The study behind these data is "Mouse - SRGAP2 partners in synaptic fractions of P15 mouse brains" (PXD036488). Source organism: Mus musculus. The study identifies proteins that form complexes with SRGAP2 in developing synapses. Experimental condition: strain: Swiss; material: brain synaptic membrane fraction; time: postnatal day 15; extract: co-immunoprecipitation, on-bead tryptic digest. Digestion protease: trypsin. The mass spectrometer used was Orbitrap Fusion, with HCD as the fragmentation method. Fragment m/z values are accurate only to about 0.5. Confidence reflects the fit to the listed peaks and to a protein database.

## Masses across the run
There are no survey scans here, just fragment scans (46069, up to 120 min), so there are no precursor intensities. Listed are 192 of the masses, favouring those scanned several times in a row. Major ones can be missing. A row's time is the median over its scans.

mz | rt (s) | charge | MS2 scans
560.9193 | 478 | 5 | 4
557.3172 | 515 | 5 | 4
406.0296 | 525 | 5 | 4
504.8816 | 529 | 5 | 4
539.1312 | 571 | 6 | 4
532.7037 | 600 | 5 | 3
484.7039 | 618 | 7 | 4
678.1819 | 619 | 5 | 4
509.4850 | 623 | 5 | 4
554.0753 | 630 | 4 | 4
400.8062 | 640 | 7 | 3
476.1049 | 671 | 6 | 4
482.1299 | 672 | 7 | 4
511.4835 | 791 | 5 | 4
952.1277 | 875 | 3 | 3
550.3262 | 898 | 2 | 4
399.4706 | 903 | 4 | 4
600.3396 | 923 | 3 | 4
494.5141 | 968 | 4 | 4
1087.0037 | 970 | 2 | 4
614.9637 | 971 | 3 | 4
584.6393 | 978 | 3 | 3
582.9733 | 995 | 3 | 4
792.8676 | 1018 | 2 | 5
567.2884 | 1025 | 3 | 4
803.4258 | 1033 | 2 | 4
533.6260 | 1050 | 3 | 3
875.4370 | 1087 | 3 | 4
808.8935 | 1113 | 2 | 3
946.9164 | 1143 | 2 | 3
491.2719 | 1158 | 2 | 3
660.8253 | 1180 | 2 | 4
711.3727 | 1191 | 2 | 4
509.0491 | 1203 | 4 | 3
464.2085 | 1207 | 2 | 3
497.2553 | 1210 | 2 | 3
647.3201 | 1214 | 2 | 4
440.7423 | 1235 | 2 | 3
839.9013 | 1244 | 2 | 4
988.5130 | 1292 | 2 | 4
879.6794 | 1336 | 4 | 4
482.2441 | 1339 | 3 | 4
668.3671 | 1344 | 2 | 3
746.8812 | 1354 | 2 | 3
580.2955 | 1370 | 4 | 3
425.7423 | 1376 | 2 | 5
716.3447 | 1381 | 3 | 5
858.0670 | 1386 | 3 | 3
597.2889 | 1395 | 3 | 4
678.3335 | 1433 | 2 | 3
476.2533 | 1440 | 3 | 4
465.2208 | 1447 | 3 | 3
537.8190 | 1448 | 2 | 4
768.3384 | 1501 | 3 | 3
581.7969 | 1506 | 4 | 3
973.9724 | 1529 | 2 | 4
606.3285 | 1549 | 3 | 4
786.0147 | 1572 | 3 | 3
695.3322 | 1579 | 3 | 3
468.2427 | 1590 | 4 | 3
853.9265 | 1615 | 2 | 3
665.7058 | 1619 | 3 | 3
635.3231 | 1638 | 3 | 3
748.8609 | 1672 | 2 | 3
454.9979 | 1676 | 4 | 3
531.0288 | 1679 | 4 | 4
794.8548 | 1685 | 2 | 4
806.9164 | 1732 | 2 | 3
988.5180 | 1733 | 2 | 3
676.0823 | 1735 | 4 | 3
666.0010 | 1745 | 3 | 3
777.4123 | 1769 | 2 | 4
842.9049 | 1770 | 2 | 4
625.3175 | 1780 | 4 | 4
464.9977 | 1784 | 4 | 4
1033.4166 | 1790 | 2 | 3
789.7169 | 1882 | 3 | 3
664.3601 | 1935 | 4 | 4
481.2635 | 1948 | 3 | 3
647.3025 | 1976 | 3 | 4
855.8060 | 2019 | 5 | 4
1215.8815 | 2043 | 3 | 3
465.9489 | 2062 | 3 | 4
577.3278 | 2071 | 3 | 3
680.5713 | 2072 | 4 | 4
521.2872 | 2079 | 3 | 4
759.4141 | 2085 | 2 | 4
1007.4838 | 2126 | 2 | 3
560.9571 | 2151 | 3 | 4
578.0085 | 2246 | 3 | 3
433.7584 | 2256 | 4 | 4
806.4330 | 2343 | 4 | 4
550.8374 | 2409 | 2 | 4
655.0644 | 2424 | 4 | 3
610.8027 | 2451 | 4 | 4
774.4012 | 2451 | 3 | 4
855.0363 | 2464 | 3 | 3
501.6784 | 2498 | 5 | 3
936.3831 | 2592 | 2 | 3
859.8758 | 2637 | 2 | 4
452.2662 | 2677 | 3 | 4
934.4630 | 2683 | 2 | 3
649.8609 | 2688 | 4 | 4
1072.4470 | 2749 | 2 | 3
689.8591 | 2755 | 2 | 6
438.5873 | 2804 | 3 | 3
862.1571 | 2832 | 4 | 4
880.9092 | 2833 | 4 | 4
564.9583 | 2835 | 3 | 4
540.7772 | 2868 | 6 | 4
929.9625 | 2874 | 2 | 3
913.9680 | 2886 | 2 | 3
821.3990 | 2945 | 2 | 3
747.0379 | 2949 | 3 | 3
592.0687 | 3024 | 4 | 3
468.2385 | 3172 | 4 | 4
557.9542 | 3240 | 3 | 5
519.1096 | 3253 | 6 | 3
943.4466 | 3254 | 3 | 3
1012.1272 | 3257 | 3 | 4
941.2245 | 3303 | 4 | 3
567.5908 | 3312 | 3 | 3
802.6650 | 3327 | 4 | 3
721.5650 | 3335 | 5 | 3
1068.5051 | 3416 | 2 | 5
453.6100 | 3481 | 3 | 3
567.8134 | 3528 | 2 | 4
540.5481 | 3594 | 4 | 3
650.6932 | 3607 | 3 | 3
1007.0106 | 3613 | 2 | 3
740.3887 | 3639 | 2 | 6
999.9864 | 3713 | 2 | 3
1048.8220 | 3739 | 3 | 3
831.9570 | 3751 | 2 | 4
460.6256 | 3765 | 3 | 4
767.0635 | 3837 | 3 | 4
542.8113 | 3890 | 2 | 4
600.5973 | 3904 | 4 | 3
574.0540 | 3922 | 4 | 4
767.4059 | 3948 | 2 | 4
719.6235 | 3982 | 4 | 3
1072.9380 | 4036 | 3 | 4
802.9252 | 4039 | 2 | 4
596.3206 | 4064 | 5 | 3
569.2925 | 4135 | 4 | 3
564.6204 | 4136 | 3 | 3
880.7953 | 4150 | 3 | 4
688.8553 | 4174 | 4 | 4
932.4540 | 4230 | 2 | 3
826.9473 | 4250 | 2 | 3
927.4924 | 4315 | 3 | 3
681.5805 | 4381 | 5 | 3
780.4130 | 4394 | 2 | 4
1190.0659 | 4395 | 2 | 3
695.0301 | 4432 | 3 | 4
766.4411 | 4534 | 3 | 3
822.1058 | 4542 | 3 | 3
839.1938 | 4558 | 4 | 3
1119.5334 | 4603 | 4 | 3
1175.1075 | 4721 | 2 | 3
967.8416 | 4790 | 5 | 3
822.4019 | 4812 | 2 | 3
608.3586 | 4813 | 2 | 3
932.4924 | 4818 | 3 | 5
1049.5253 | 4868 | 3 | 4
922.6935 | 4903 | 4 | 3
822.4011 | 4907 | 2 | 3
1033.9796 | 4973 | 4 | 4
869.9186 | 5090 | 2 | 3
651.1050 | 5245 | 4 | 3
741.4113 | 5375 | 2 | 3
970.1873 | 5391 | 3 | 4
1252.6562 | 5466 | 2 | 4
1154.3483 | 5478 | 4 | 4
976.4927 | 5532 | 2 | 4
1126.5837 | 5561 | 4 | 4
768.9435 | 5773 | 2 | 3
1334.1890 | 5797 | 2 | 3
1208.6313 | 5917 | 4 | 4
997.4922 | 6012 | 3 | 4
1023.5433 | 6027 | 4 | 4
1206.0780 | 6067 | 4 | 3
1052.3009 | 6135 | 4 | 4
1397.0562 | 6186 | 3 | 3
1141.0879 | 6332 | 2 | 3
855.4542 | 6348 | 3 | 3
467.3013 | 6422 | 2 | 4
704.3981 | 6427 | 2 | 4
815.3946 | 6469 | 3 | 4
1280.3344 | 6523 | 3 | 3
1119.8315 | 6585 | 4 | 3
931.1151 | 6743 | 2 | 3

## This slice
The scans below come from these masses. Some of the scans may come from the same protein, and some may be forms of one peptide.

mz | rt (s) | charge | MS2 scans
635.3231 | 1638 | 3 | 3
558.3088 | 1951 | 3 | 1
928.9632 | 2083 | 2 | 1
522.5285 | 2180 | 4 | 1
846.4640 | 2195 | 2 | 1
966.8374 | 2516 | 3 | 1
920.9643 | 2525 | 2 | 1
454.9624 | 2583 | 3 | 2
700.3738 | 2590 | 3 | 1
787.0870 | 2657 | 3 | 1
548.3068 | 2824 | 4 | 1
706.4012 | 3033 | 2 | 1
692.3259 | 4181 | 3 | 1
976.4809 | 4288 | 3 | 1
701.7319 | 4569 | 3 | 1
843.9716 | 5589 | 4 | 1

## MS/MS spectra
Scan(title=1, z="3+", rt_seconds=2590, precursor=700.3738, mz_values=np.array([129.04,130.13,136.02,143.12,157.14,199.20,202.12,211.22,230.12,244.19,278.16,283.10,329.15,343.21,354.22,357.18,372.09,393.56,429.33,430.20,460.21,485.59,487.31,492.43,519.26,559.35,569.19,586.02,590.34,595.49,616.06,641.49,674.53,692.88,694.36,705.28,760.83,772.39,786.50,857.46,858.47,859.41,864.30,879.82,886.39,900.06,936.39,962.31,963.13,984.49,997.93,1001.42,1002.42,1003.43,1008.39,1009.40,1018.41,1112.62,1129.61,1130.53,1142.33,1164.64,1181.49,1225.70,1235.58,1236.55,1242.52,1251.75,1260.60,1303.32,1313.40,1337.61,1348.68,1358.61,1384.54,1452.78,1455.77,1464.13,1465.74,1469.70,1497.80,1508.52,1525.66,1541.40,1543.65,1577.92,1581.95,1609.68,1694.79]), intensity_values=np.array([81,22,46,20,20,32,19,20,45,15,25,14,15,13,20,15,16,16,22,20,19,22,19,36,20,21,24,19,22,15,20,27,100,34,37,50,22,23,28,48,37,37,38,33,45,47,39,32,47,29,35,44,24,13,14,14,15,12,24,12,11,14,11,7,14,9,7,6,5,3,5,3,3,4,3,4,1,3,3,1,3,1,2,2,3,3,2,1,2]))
Fragment matches:
y4 487.31
y4(2+) 244.19
y9 1001.42
y10 1129.61
y11 1242.52
y13 1384.54
y13(2+) 692.88
y14 1497.80
y16(2+) 864.30
y17(2+) 900.06
b4 372.09
b8 786.50
b8(2+) 393.56
b9 857.46
b9(2+) 429.33
b10(2+) 485.59
y1-H2O 129.04
y3-NH3 357.18
y9-NH3 984.49
y10-NH3 1112.62
y11-NH3 1225.70
b3-H2O 283.10
b4-H2O 354.22
b14-NH3 1337.61
b15-H2O 1465.74
parent-H2O(3+) 694.36
y9 M+1 1002.42
y10 M+1 1130.53
What it could be:
1) GDKAETLAALQAANEELRAK (prob. 99%)
From: Janus kinase and microtubule-interacting protein 3 (Jakmip3, Q5DTN8)

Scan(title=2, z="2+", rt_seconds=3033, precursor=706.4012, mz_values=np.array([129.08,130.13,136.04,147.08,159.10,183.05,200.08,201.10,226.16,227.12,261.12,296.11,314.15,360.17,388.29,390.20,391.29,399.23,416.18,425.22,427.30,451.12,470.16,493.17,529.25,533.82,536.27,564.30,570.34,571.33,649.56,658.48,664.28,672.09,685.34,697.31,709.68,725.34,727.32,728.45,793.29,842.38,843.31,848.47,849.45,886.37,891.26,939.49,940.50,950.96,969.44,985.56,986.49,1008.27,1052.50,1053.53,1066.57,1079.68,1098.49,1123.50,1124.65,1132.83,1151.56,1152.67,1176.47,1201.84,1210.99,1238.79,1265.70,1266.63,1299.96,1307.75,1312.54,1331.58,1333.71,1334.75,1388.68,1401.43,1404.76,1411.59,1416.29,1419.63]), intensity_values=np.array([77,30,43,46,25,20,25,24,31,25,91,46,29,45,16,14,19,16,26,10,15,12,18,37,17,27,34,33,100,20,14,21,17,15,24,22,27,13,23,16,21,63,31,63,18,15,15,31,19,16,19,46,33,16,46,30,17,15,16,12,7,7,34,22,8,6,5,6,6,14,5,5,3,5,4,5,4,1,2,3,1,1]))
Fragment matches:
y1 147.08
y2 261.12
y3 360.17
y5 570.34
y6 685.34
y7 848.47
y7(2+) 425.22
y8 985.56
y8(2+) 493.17
y9 1098.49
b2 201.10
b3 314.15
b4 427.30
b5 564.30
b6 727.32
b7 842.38
b8 939.49
b9 1052.50
b10 1151.56
b11 1265.70
y1-H2O 129.08
b2-H2O 183.05
b3-H2O 296.11
a4 399.23
a5 536.27
parent-H2O(2+) 697.31
imm Y 136.04
y5 M+1 571.33
b7 M+1 843.31
y7 M+1 849.45
b8 M+1 940.50
y8 M+1 986.49
b9 M+1 1053.53
b10 M+1 1152.67
What it could be:
1) LSLLHYDPIVNK (prob. 99%)
From: Large ribosomal subunit protein bL33m (Mrpl33, Q9CQP0)

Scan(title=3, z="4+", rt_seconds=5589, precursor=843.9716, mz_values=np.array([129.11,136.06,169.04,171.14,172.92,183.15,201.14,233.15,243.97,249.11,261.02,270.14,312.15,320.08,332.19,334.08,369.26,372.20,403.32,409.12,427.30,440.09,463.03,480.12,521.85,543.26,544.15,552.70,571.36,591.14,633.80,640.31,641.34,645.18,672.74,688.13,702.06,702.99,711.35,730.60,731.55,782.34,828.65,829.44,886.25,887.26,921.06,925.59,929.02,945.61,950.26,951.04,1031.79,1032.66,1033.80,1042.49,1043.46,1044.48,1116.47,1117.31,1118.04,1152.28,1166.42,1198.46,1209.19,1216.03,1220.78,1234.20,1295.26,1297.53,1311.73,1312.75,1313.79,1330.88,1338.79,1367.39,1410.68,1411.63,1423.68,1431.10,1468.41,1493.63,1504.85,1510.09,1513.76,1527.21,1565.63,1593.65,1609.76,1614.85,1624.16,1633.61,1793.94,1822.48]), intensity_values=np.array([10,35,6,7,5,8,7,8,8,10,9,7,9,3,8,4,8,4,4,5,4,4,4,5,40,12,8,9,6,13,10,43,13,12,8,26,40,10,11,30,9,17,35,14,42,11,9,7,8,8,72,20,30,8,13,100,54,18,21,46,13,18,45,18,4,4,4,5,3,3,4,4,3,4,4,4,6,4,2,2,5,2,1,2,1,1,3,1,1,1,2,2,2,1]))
Fragment matches:
y5 543.26
y6 640.31
y7 711.35
y8 782.34
y9 945.61
y10 1042.49
y10(2+) 521.85
y11(2+) 571.36
y12 1198.46
y13 1311.73
b2 270.14
b12(2+) 645.18
b13(2+) 702.06
b14(2+) 730.60
b16(2+) 828.65
b16(3+) 552.70
b17(2+) 886.25
b17(3+) 591.14
b18(2+) 950.26
b18(3+) 633.80
b19(2+) 1031.79
b19(3+) 688.13
b21(2+) 1116.47
b22(2+) 1166.42
b26(2+) 1367.39
y1-H2O 129.11
imm Y 136.06
y6 M+1 641.34
y10 M+1 1043.46
y13 M+1 1312.75
What it could be:
1) LRGARVPLPSEILGPVDQYLGVPYAAPPIGEK (prob. 99%)
From: Neuroligin-3 (Nlgn3, Q8BYM5)

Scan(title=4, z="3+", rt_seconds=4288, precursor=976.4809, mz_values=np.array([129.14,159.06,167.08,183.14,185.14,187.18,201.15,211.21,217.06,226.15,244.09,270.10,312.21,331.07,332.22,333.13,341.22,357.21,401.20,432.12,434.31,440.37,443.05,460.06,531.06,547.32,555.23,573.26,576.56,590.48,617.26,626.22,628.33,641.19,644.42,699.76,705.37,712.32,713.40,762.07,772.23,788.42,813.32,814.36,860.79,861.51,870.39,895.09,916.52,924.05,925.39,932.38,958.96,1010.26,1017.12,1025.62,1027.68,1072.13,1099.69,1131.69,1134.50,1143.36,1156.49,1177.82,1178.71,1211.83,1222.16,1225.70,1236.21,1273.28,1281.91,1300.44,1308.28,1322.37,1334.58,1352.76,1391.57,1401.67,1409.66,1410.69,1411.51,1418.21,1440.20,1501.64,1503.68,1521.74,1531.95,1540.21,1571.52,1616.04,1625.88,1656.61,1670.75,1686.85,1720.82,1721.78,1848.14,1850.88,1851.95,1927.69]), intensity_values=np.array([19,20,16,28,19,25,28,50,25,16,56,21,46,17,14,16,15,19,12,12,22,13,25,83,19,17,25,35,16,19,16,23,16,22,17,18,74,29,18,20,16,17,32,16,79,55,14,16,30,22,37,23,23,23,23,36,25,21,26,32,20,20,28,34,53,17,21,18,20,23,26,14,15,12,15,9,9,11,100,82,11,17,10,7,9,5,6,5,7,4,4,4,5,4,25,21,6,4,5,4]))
Fragment matches:
y3 333.13
y3(2+) 167.08
y4 434.31
y5 547.32
y10 1156.49
y11(2+) 628.33
y13 1409.66
y13(2+) 705.37
y16 1720.82
y16(2+) 860.79
y17(2+) 925.39
y19(2+) 1025.62
y22(2+) 1177.82
b2 217.06
b3 331.07
b4 460.06
b5 573.26
y1-H2O 129.14
y17-H2O(2+) 916.52
y23-H2O(2+) 1225.70
b4-NH3 443.05
b5-H2O 555.23
b6-H2O 626.22
b14-NH3 1501.64
a4 432.12
y14(2+) or y21(3+) 762.07
b26(2+) or y13-H2O 1391.57
y13 M+1 1410.69
y16 M+1 1721.78
What it could be:
1) SENEIASFSLEPTLPGVESQHQITEGK (prob. 99%)
From: HECT-type E3 ubiquitin transferase (Herc1, E9PZP8)

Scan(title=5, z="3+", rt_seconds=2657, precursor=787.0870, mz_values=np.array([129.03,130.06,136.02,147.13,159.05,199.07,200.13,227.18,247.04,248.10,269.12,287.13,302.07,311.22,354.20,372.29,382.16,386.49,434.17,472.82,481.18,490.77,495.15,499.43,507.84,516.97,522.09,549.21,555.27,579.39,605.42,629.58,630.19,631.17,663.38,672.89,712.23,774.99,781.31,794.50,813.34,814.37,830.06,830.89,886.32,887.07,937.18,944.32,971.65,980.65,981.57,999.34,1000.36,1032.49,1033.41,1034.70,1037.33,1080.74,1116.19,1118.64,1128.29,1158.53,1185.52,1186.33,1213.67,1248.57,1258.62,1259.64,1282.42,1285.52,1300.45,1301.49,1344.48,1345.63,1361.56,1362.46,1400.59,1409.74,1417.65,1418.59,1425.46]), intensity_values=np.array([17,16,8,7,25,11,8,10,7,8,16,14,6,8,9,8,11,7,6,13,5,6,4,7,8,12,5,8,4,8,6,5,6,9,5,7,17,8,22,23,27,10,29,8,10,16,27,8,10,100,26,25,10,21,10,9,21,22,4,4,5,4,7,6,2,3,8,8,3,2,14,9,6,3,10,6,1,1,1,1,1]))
Fragment matches:
y1 147.13
y5 631.17
y12 1417.65
y14(2+) 794.50
y15(2+) 830.06
y16(2+) 886.32
y17(2+) 937.18
y18(2+) 980.65
y19(2+) 1037.33
y20(2+) 1080.74
y21(2+) 1116.19
b2 129.03
b4 287.13
y18-H2O(2+) 971.65
b4-H2O 269.12
b5-H2O 382.16
b15-H2O 1409.74
parent-H2O(3+) 781.31
What it could be:
1) AGASISTLAGLSLREGEDQKEVK (prob. 99%)
From: Dynactin subunit 4 (Dctn4, Q8CBY8)

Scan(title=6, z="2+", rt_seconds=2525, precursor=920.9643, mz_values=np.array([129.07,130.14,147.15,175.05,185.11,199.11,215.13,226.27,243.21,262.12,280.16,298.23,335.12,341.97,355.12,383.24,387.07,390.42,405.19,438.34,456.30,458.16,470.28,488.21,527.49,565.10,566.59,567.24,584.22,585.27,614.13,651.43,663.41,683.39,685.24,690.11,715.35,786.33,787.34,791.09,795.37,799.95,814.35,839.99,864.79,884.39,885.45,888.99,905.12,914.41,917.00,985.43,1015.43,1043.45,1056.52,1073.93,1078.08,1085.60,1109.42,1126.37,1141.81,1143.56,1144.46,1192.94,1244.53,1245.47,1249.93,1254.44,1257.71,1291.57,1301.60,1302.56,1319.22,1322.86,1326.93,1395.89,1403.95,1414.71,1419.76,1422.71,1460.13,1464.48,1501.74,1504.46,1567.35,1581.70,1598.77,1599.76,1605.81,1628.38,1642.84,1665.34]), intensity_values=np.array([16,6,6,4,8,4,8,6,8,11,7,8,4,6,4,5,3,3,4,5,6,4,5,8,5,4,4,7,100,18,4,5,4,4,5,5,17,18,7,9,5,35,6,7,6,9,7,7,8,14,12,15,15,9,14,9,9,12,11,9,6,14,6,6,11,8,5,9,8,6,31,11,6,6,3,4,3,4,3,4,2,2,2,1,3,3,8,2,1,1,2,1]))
Fragment matches:
y1 175.05
y5 584.22
y6 715.35
y7 786.33
y8 914.41
y9 985.43
y10 1056.52
y11 1143.56
y12 1244.53
y13 1301.60
y13(2+) 651.43
y14 1414.71
y15 1501.74
y16 1598.77
y16(2+) 799.95
b2 243.21
b13 1257.71
y4-NH3 470.28
y5-NH3 567.24
y16-NH3 1581.70
y16-H2O(2+) 791.09
b12-NH3 1109.42
a2 215.13
y5 M+1 585.27
y7 M+1 787.34
y11 M+1 1144.46
y12 M+1 1245.47
y13 M+1 1302.56
y16 M+1 1599.76
What it could be:
1) LEPSLGTSAAQAMPPSQR (prob. 99%)
From: Storkhead-box protein 2 (Stox2, Q499E5)

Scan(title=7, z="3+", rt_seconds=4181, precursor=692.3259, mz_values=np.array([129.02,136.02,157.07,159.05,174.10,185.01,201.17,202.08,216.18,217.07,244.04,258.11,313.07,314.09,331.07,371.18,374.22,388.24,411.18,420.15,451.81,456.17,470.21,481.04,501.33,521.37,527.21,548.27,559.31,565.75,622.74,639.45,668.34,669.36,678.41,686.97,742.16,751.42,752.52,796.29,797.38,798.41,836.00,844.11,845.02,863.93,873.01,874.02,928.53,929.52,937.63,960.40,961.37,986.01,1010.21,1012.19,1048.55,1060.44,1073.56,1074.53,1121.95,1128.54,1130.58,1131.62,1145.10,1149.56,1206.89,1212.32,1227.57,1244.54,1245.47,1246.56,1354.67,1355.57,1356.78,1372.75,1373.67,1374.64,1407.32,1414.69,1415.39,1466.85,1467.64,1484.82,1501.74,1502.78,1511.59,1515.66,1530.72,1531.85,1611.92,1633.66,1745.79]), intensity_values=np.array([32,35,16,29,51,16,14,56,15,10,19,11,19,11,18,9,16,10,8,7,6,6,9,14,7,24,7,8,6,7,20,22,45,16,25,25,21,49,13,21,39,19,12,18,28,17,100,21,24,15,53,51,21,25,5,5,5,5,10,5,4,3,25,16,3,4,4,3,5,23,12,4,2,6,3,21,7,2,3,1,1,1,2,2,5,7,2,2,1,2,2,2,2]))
Fragment matches:
y3 374.22
y4 521.37
y5 668.34
y6 797.38
y7 960.40
y8 1073.56
y9 1130.58
y9(2+) 565.75
y10 1244.54
y10(2+) 622.74
y11 1372.75
y11(2+) 686.97
y12 1501.74
y12(2+) 751.42
y12(3+) 501.33
y14(2+) 873.01
y15(2+) 937.63
b2 202.08
b3 331.07
b4 388.24
y1-H2O 129.02
y2-NH3 201.17
y10-NH3 1227.57
y11-H2O 1354.67
y11-NH3 1355.57
y14-H2O(2+) 863.93
y15-H2O(2+) 928.53
b2-NH3 185.01
b3-H2O 313.07
b4-NH3 371.18
a2 174.10
imm Y 136.02
imm W 159.05
y5 M+1 669.36
y6 M+1 798.41
y7 M+1 961.37
y8 M+1 1074.53
y9 M+1 1131.62
y10 M+1 1245.47
y11 M+1 1373.67
What it could be:
1) NSEGWEQNGLYEFFRAK (prob. 99%)
From: Calcium homeostasis endoplasmic reticulum protein (Cherp, Q8CGZ0)

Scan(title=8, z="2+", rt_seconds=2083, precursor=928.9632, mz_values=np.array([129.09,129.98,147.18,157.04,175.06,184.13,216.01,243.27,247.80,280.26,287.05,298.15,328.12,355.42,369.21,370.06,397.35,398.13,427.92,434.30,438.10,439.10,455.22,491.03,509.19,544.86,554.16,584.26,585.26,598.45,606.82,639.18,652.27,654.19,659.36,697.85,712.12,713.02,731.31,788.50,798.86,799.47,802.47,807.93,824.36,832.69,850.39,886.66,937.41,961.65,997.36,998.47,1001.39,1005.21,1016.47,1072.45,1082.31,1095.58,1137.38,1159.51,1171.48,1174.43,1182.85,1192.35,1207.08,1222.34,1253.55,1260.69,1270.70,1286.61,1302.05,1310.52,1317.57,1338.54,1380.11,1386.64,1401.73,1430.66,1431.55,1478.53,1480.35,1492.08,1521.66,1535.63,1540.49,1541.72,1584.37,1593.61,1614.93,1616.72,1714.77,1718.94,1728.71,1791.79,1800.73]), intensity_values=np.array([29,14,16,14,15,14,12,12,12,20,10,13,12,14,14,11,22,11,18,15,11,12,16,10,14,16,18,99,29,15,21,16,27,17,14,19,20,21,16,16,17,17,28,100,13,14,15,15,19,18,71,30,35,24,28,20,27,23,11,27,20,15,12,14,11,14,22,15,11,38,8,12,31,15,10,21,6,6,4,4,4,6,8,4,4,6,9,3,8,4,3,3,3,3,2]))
Relative to scan 6, the neutral mass is about 16.00 Da heavier. Shared peaks include that scan's y1 and y5. Shifted by that mass: that scan's y6 to 731.31, y7 to 802.47, y9 to 1001.39, y10 to 1072.45, y11 to 1159.51.
Fragment matches:
y1 175.06
y5 584.26
y6 731.31
y7 802.47
y9 1001.39
y10 1072.45
y11 1159.51
y12 1260.69
y13 1317.57
y13(2+) 659.36
y14 1430.66
y16(2+) 807.93
y1-H2O 157.04
y5 M+1 585.26
y14 M+1 1431.55
What it could be:
1) LEPSLGTSAAQAM[+15.9949]PPSQR (prob. 99%)
From: Storkhead-box protein 2 (Stox2, Q499E5)

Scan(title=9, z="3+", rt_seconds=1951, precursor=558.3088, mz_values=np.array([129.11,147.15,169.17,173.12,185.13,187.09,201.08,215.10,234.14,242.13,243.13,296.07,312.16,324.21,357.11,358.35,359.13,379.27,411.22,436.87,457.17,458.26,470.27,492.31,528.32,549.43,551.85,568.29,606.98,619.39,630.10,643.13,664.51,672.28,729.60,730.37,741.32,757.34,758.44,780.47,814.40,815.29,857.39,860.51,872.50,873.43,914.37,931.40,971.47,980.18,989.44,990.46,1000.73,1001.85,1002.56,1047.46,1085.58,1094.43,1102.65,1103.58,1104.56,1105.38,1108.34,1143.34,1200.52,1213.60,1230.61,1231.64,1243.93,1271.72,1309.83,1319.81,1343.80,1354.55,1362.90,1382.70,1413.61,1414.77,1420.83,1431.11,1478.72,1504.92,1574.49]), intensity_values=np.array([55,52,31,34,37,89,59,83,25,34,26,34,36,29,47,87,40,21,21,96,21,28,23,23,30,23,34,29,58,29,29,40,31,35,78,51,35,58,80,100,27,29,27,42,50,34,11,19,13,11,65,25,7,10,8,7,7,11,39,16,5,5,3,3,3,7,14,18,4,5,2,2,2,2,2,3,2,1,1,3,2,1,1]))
Fragment matches:
y1 147.15
y2 234.14
y5 619.39
y7 860.51
y8 989.44
y9 1102.65
y9(2+) 551.85
y10 1230.61
y10(3+) 411.22
y11 1343.80
y11(2+) 672.28
y13(2+) 780.47
b2 215.10
y1-H2O 129.11
y9-NH3 1085.58
y10-NH3 1213.60
b3-H2O 312.16
a2 187.09
y8 M+1 990.46
y9 M+1 1103.58
What it could be:
1) LTDIQIELQQEKSK (prob. 99%)
From: Janus kinase and microtubule-interacting protein 3 (Jakmip3, Q5DTN8)

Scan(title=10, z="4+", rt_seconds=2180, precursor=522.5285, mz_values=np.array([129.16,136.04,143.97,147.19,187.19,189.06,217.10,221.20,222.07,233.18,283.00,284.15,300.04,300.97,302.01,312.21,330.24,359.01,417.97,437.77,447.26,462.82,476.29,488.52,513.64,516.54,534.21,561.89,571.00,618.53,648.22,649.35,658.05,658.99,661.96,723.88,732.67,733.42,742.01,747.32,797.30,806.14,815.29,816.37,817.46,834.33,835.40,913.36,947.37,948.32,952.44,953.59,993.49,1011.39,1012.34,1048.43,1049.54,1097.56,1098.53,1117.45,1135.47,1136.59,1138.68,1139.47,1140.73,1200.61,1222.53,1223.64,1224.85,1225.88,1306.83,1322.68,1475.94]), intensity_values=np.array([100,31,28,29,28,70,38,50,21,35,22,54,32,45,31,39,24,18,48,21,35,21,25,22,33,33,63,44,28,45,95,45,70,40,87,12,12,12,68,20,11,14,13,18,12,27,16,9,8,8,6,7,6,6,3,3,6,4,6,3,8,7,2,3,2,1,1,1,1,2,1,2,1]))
Fragment matches:
y1 147.19
y2 284.15
y3 447.26
y4 534.21
y5 648.22
y6 747.32
y7 834.33
y7(2+) 417.97
y8 947.37
y9 1048.43
y10 1135.47
y12(3+) 462.82
y13(2+) 742.01
y14(2+) 806.14
y17(3+) 658.05
b2 217.10
b3 330.24
b8 952.44
b10 1140.73
b10(2+) 571.00
y1-H2O 129.16
y7-H2O 816.37
b10-H2O(2+) 561.89
b12-H2O 1322.68
b12-H2O(2+) 661.96
a2 189.06
imm Y 136.04
y5 M+1 649.35
y7-H2O M+1 817.46
y7 M+1 835.40
y10 M+1 1136.59
What it could be:
1) DTLFKPLHSTLSVNSYHK (prob. 99%)
From: Storkhead-box protein 2 (Stox2, Q499E5)

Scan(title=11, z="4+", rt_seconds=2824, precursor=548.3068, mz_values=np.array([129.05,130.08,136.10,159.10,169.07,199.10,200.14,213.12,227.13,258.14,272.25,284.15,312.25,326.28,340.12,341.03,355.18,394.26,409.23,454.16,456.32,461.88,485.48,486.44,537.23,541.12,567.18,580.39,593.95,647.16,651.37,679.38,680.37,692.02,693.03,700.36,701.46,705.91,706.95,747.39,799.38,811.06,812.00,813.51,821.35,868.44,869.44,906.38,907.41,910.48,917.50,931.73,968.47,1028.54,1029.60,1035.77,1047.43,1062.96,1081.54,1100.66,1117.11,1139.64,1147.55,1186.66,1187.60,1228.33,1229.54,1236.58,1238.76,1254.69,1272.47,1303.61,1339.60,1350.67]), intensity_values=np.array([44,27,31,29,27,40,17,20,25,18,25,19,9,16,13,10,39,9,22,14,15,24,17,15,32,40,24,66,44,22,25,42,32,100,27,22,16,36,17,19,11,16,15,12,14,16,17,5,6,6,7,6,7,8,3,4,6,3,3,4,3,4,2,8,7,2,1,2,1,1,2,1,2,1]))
Fragment matches:
y2 284.15
y4 537.23
y5 700.36
y6 813.51
y8 1028.54
y10 1186.66
y10(2+) 593.95
y12(2+) 692.02
y12(3+) 461.88
y15(3+) 580.39
b2 227.13
b3 355.18
b5 567.18
y1-H2O 129.05
y9-H2O 1081.54
a2 199.10
y13-NH3(2+) or y13-H2O(2+) 747.39
imm Y 136.10
y8 M+1 1029.60
y10 M+1 1187.60
What it could be:
1) LLQPDLQPVSASQLYPRHK (prob. 99%)
From: Dynactin subunit 4 (Dctn4, Q8CBY8)

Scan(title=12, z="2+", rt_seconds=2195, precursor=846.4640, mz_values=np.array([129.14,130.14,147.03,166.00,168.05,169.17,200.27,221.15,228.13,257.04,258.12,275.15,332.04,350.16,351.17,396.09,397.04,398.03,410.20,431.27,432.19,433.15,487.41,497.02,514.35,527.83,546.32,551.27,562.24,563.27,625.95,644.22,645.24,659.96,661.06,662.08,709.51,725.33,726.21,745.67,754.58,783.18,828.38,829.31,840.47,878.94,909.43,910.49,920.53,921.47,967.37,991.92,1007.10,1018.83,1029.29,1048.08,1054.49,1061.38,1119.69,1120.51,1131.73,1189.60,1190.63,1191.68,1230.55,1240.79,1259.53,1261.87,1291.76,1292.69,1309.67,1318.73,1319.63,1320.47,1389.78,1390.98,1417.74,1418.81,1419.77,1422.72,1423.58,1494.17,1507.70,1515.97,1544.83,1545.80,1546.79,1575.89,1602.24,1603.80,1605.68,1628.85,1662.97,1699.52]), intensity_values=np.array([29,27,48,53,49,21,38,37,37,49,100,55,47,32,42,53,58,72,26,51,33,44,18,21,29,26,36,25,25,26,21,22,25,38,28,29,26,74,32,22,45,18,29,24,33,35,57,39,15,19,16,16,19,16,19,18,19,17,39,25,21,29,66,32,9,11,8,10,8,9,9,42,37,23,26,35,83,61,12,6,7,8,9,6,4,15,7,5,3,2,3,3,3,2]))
Fragment matches:
y1 147.03
y2 275.15
y9 967.37
b7 725.33
b9 909.43
b11 1119.69
b12 1190.63
b13 1318.73
b13(2+) 659.96
b14 1417.74
b14(2+) 709.51
b15 1545.80
y2-H2O 257.04
a14 1389.78
b7 M+1 726.21
b9 M+1 910.49
b11 M+1 1120.51
b12 M+1 1191.68
b13 M+1 1319.63
b14 M+1 1418.81
b15 M+1 1546.79
What it could be:
1) NGVIRGQPSPLAQVQQ (prob. 90%)
From: Mitogen-activated protein kinase 8 (Mapk8, Q91Y86)

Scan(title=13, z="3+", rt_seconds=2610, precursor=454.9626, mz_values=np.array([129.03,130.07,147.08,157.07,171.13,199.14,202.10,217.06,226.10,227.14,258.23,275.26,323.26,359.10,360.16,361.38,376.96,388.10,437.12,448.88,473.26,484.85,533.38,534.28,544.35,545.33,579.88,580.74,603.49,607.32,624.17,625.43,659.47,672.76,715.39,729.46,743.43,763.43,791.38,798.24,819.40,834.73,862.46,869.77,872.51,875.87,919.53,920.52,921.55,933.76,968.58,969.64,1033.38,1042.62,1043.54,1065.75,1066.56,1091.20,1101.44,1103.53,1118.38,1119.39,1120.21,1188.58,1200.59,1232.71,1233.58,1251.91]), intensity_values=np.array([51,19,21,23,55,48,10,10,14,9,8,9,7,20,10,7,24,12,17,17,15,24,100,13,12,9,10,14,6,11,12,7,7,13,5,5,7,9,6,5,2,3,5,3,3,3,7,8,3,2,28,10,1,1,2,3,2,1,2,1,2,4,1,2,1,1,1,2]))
Fragment matches:
y1 147.08
y3 275.26
y4 388.10
y7 743.43
y9 968.58
y9(2+) 484.85
y10 1065.75
y10(2+) 533.38
b2 199.14
b8 862.46
b11(2+) 580.74
y1-H2O 129.03
y3-NH3 258.23
a2 171.13
y9 M+1 969.64
y10 M+1 1066.56
What it could be:
1) VVVPPKELILAGK (prob. 99%)
From: Dynactin subunit 4 (Dctn4, Q8CBY8)

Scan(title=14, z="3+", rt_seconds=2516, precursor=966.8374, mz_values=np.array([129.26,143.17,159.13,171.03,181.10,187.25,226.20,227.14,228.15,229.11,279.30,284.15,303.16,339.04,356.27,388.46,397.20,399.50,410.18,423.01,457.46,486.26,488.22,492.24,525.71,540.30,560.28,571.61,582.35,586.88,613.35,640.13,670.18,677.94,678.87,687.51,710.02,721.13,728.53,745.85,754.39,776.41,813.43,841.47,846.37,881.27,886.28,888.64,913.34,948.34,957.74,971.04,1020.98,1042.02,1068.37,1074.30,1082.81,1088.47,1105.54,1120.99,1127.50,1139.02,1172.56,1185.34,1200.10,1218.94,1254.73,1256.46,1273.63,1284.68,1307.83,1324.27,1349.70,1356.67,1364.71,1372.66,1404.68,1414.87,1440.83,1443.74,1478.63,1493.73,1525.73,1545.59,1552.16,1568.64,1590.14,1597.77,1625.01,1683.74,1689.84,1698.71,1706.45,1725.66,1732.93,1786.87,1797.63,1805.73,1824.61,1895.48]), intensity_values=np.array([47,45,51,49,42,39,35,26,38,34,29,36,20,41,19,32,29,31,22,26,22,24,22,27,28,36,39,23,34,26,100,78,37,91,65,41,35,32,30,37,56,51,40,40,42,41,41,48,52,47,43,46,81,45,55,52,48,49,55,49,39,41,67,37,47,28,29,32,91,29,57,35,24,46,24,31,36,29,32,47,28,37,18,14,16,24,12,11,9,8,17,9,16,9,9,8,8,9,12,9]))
Fragment matches:
y3 388.46
y6 613.35
y12 1172.56
y12(2+) 586.88
y13 1273.63
y14 1372.66
y15 1443.74
y22(2+) 1120.99
y26(2+) 1307.83
b2 171.03
b3 284.15
b5 486.26
b15 1525.73
b16(2+) 813.43
a2 143.17
What it could be:
1) GIIDSTAGEQRQVVAVTGDGTNDGPALKK selected as M+1 (prob. 90%)
From: Plasma membrane calcium-transporting ATPase 4 (Atp2b4, Q6Q477)

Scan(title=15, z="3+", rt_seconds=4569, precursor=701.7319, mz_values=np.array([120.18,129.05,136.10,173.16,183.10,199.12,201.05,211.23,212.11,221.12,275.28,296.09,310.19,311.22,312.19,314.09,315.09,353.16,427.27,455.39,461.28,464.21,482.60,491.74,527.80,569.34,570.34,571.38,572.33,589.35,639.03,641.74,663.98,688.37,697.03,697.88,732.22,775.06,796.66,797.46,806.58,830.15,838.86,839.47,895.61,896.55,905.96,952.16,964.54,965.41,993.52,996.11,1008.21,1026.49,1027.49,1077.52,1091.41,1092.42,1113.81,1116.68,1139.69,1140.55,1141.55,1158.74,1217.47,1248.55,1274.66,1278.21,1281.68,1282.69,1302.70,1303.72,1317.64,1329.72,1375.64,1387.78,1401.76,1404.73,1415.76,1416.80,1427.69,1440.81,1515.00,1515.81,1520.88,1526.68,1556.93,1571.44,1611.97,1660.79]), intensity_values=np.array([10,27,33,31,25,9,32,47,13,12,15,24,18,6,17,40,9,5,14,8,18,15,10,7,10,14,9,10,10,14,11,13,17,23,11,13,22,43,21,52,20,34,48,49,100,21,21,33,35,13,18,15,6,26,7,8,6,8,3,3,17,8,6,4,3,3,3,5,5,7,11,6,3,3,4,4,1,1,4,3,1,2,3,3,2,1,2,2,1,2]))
Fragment matches:
y2 275.28
y4 461.28
y5 589.35
y6 688.37
y8 964.54
y9 1077.52
y13(2+) 775.06
y14(2+) 838.86
y15(2+) 895.61
y16(2+) 952.16
y17(3+) 663.98
b2 201.05
b3 314.09
b4 427.27
b8(2+) 464.21
b9 1026.49
b10 1139.69
b11 1302.70
b12 1415.76
b13 1515.00
y1-H2O 129.05
y5-H2O 571.38
y5-NH3 572.33
y10-H2O 1158.74
y14-H2O(2+) 830.15
b2-H2O 183.10
b3-H2O 296.09
b16-H2O(2+) 905.96
a2 173.16
imm Y 136.10
y8 M+1 965.41
b9 M+1 1027.49
b10 M+1 1140.55
b11 M+1 1303.72
b12 M+1 1416.80
b13 M+1 1515.81
What it could be:
1) [+42.0106]-ASLLQSERVLYLVQGEKK (prob. 99%)
From: Dynactin subunit 4 (Dctn4, Q8CBY8)

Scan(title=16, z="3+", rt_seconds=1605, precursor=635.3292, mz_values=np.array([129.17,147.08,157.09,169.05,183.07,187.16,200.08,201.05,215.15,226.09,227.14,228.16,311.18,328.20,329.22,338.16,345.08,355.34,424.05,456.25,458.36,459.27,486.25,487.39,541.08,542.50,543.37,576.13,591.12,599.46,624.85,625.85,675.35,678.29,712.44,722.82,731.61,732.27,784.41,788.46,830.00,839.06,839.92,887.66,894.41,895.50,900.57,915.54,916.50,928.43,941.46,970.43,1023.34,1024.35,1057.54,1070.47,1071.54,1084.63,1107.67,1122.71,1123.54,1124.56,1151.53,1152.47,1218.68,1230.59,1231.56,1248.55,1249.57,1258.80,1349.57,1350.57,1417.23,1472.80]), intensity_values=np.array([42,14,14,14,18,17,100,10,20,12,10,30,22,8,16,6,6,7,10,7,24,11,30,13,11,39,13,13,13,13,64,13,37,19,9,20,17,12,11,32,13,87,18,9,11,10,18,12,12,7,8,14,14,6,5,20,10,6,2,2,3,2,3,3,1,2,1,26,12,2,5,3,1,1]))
Fragment matches:
y5 591.12
y6 678.29
y8 894.41
y9 1023.34
y10 1151.53
y10(2+) 576.13
y11 1248.55
y11(2+) 624.85
y12 1349.57
y12(2+) 675.35
y13(2+) 732.27
y14(2+) 788.46
y15(2+) 839.06
b2 228.16
b3 329.22
y1-H2O 157.09
y4-H2O 486.25
y13-H2O(2+) 722.82
y15-H2O(2+) 830.00
b3-H2O 311.18
a2 200.08
y4-H2O M+1 487.39
y9 M+1 1024.35
y11 M+1 1249.57
y12 M+1 1350.57
What it could be:
1) NLTLLTPKETDSSSNQR (prob. 99%)
From: Storkhead-box protein 2 (Stox2, Q499E5)

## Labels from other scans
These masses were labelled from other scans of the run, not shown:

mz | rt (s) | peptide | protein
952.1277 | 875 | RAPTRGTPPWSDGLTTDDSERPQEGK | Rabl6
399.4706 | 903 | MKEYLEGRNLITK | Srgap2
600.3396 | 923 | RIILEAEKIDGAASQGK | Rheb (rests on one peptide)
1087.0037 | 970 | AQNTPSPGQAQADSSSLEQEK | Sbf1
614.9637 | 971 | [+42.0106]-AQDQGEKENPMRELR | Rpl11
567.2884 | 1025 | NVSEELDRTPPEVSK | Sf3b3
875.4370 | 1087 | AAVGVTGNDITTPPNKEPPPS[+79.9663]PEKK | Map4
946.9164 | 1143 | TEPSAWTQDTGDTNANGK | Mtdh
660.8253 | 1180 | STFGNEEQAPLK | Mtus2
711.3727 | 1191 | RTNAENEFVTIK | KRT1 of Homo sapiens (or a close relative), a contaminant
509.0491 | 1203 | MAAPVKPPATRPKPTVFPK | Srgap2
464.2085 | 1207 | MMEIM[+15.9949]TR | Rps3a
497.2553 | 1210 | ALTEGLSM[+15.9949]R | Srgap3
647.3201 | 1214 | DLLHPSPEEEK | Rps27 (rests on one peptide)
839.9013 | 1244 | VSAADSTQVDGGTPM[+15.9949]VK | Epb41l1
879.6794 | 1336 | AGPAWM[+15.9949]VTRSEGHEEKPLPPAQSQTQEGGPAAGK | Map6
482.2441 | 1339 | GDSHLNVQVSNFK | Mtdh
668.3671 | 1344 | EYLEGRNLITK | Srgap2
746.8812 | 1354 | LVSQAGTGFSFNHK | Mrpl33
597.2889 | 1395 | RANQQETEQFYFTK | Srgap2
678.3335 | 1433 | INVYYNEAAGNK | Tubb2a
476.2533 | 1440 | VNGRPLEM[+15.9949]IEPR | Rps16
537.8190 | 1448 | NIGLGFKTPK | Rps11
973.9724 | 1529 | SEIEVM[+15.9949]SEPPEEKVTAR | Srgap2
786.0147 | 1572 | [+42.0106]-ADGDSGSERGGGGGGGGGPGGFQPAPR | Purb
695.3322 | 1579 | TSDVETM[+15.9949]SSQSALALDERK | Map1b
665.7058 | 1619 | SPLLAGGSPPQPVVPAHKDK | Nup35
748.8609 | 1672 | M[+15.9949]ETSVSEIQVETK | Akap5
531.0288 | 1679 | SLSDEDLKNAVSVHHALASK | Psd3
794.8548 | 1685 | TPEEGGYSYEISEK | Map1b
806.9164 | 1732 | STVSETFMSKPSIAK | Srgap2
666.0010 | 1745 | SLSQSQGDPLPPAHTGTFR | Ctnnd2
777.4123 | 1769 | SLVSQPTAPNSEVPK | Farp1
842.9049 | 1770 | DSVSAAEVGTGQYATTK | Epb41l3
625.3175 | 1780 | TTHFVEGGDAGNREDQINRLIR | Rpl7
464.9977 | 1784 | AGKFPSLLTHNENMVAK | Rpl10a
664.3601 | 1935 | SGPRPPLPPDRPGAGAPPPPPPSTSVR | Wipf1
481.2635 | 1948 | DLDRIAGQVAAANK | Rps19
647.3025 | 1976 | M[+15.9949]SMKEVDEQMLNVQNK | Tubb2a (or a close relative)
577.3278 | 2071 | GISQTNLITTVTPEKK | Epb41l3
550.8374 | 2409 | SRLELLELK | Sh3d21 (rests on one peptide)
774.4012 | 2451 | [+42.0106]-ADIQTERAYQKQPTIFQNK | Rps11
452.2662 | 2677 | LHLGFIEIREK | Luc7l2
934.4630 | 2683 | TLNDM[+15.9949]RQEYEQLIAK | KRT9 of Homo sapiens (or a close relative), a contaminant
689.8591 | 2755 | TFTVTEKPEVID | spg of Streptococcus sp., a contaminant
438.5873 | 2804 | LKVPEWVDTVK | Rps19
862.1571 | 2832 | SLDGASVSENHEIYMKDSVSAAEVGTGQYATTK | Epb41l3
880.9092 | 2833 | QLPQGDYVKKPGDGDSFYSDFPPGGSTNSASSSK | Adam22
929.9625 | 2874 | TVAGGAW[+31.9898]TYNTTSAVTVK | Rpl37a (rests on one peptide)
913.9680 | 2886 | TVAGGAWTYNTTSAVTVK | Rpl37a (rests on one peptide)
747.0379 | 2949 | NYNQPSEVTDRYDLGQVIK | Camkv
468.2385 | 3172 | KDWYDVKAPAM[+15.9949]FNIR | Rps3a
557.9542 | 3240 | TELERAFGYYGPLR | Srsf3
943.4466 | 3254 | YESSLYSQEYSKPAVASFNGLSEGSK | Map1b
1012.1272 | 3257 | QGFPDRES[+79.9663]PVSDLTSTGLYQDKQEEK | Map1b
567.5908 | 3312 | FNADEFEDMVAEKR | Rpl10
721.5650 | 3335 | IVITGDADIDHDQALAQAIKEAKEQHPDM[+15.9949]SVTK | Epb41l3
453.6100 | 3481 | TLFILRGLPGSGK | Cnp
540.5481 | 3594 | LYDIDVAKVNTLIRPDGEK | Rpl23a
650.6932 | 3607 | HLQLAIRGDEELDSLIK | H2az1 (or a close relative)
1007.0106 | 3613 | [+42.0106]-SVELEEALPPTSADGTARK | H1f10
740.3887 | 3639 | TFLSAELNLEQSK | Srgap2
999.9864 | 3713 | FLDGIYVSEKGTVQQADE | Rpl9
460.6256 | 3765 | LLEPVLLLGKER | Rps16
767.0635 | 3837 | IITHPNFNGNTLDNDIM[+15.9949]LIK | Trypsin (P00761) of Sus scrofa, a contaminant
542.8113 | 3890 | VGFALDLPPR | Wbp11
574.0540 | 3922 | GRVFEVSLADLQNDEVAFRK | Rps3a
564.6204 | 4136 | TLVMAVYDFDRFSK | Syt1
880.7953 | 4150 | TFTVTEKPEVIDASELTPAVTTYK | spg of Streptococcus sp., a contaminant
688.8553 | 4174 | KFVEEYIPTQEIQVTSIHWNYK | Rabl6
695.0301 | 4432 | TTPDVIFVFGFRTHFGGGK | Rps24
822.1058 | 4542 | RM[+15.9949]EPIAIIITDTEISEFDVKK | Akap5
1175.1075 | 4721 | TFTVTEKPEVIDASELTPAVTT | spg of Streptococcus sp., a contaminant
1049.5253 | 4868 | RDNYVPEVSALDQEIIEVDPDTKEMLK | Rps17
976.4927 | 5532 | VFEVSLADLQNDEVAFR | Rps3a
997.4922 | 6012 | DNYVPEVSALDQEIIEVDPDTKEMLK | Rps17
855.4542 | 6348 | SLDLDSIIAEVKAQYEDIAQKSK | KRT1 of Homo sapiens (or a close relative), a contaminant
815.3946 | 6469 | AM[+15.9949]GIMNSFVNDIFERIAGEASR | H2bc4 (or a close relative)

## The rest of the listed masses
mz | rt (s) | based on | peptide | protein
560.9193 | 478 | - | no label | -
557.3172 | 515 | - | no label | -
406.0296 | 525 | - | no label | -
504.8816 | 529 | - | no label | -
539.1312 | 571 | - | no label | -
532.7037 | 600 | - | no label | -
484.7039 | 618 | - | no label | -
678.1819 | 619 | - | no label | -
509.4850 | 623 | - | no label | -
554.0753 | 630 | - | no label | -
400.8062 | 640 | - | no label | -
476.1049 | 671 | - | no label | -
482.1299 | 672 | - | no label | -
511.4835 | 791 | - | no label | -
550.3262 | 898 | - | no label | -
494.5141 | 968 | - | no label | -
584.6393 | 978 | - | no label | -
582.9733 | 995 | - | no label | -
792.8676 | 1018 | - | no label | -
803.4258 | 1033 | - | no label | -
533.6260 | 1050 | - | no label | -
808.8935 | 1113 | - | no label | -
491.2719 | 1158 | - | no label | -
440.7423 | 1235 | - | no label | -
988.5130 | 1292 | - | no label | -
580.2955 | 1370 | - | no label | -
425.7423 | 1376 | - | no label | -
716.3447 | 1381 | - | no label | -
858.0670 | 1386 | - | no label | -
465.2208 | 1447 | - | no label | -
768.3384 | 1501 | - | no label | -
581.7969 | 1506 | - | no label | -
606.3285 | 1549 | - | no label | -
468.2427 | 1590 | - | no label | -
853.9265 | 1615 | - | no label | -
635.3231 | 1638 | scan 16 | NLTLLTPKETDSSSNQR | Stox2
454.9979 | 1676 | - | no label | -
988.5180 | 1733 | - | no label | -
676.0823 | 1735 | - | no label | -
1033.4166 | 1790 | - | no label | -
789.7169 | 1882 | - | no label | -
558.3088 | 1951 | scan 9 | LTDIQIELQQEKSK | Jakmip3
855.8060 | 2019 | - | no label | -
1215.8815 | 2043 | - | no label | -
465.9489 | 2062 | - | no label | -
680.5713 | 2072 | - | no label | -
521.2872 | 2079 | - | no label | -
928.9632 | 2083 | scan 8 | LEPSLGTSAAQAM[+15.9949]PPSQR | Stox2
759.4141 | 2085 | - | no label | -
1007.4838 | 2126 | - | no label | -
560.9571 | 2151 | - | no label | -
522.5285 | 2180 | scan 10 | DTLFKPLHSTLSVNSYHK | Stox2
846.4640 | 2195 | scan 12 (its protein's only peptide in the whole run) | NGVIRGQPSPLAQVQQ | Mapk8 (rests on one peptide)
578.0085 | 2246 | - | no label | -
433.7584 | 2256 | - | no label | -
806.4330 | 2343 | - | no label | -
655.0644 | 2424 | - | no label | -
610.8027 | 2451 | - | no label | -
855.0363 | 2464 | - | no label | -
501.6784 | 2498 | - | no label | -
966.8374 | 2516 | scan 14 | GIIDSTAGEQRQVVAVTGDGTNDGPALKK selected as M+1 | Atp2b4
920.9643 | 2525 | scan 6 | LEPSLGTSAAQAMPPSQR | Stox2
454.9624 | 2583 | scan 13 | VVVPPKELILAGK | Dctn4
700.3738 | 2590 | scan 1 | GDKAETLAALQAANEELRAK | Jakmip3
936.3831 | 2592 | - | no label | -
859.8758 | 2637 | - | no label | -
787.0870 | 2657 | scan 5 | AGASISTLAGLSLREGEDQKEVK | Dctn4
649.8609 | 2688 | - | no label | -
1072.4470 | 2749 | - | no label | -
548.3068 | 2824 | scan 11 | LLQPDLQPVSASQLYPRHK | Dctn4
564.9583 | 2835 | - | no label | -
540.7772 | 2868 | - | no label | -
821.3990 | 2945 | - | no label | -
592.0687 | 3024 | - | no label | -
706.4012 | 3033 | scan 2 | LSLLHYDPIVNK | Mrpl33
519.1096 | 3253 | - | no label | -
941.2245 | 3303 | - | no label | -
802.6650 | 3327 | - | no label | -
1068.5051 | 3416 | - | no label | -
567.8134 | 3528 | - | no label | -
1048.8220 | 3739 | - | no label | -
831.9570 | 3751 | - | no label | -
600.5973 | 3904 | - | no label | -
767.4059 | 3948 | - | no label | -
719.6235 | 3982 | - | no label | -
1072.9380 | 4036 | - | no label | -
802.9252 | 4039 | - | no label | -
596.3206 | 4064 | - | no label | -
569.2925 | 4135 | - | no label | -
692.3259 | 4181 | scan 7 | NSEGWEQNGLYEFFRAK | Cherp
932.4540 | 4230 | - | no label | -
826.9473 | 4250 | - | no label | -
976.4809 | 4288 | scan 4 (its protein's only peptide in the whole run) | SENEIASFSLEPTLPGVESQHQITEGK | Herc1 (rests on one peptide)
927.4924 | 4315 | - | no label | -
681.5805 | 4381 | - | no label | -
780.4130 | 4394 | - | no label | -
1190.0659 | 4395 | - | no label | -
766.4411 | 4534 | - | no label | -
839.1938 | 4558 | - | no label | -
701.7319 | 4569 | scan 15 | [+42.0106]-ASLLQSERVLYLVQGEKK | Dctn4
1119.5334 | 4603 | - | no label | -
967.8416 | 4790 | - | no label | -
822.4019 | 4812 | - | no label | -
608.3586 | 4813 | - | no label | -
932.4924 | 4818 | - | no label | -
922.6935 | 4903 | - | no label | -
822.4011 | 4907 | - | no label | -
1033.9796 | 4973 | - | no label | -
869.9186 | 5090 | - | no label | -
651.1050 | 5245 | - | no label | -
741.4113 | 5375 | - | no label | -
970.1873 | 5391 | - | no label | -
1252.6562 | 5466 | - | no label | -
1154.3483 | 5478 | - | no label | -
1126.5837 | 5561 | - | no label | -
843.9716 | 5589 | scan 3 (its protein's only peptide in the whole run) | LRGARVPLPSEILGPVDQYLGVPYAAPPIGEK | Nlgn3 (rests on one peptide)
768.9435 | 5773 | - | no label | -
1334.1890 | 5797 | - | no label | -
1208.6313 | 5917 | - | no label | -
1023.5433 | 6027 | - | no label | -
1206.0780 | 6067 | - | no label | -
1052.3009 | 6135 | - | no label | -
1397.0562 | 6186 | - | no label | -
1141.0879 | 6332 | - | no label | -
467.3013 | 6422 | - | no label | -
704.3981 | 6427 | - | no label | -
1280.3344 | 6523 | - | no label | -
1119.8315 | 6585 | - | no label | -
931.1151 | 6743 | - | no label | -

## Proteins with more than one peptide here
- Scans 1 and 9: 2 peptides of Janus kinase and microtubule-interacting protein 3 (Jakmip3, Q5DTN8). These scans cover residues 12-45 of its 844 residues.
- Scans 5, 11, 13 and 15: 4 peptides of Dynactin subunit 4 (Dctn4, Q8CBY8). These scans cover residues 2-19, 200-222, 256-274 and 365-377 of its 467 residues.
- Scans 6, 8, 10 and 16: 3 peptides of Storkhead-box protein 2 (Stox2, Q499E5). These scans cover residues 701-718, 742-759 and 821-837 of its 926 residues.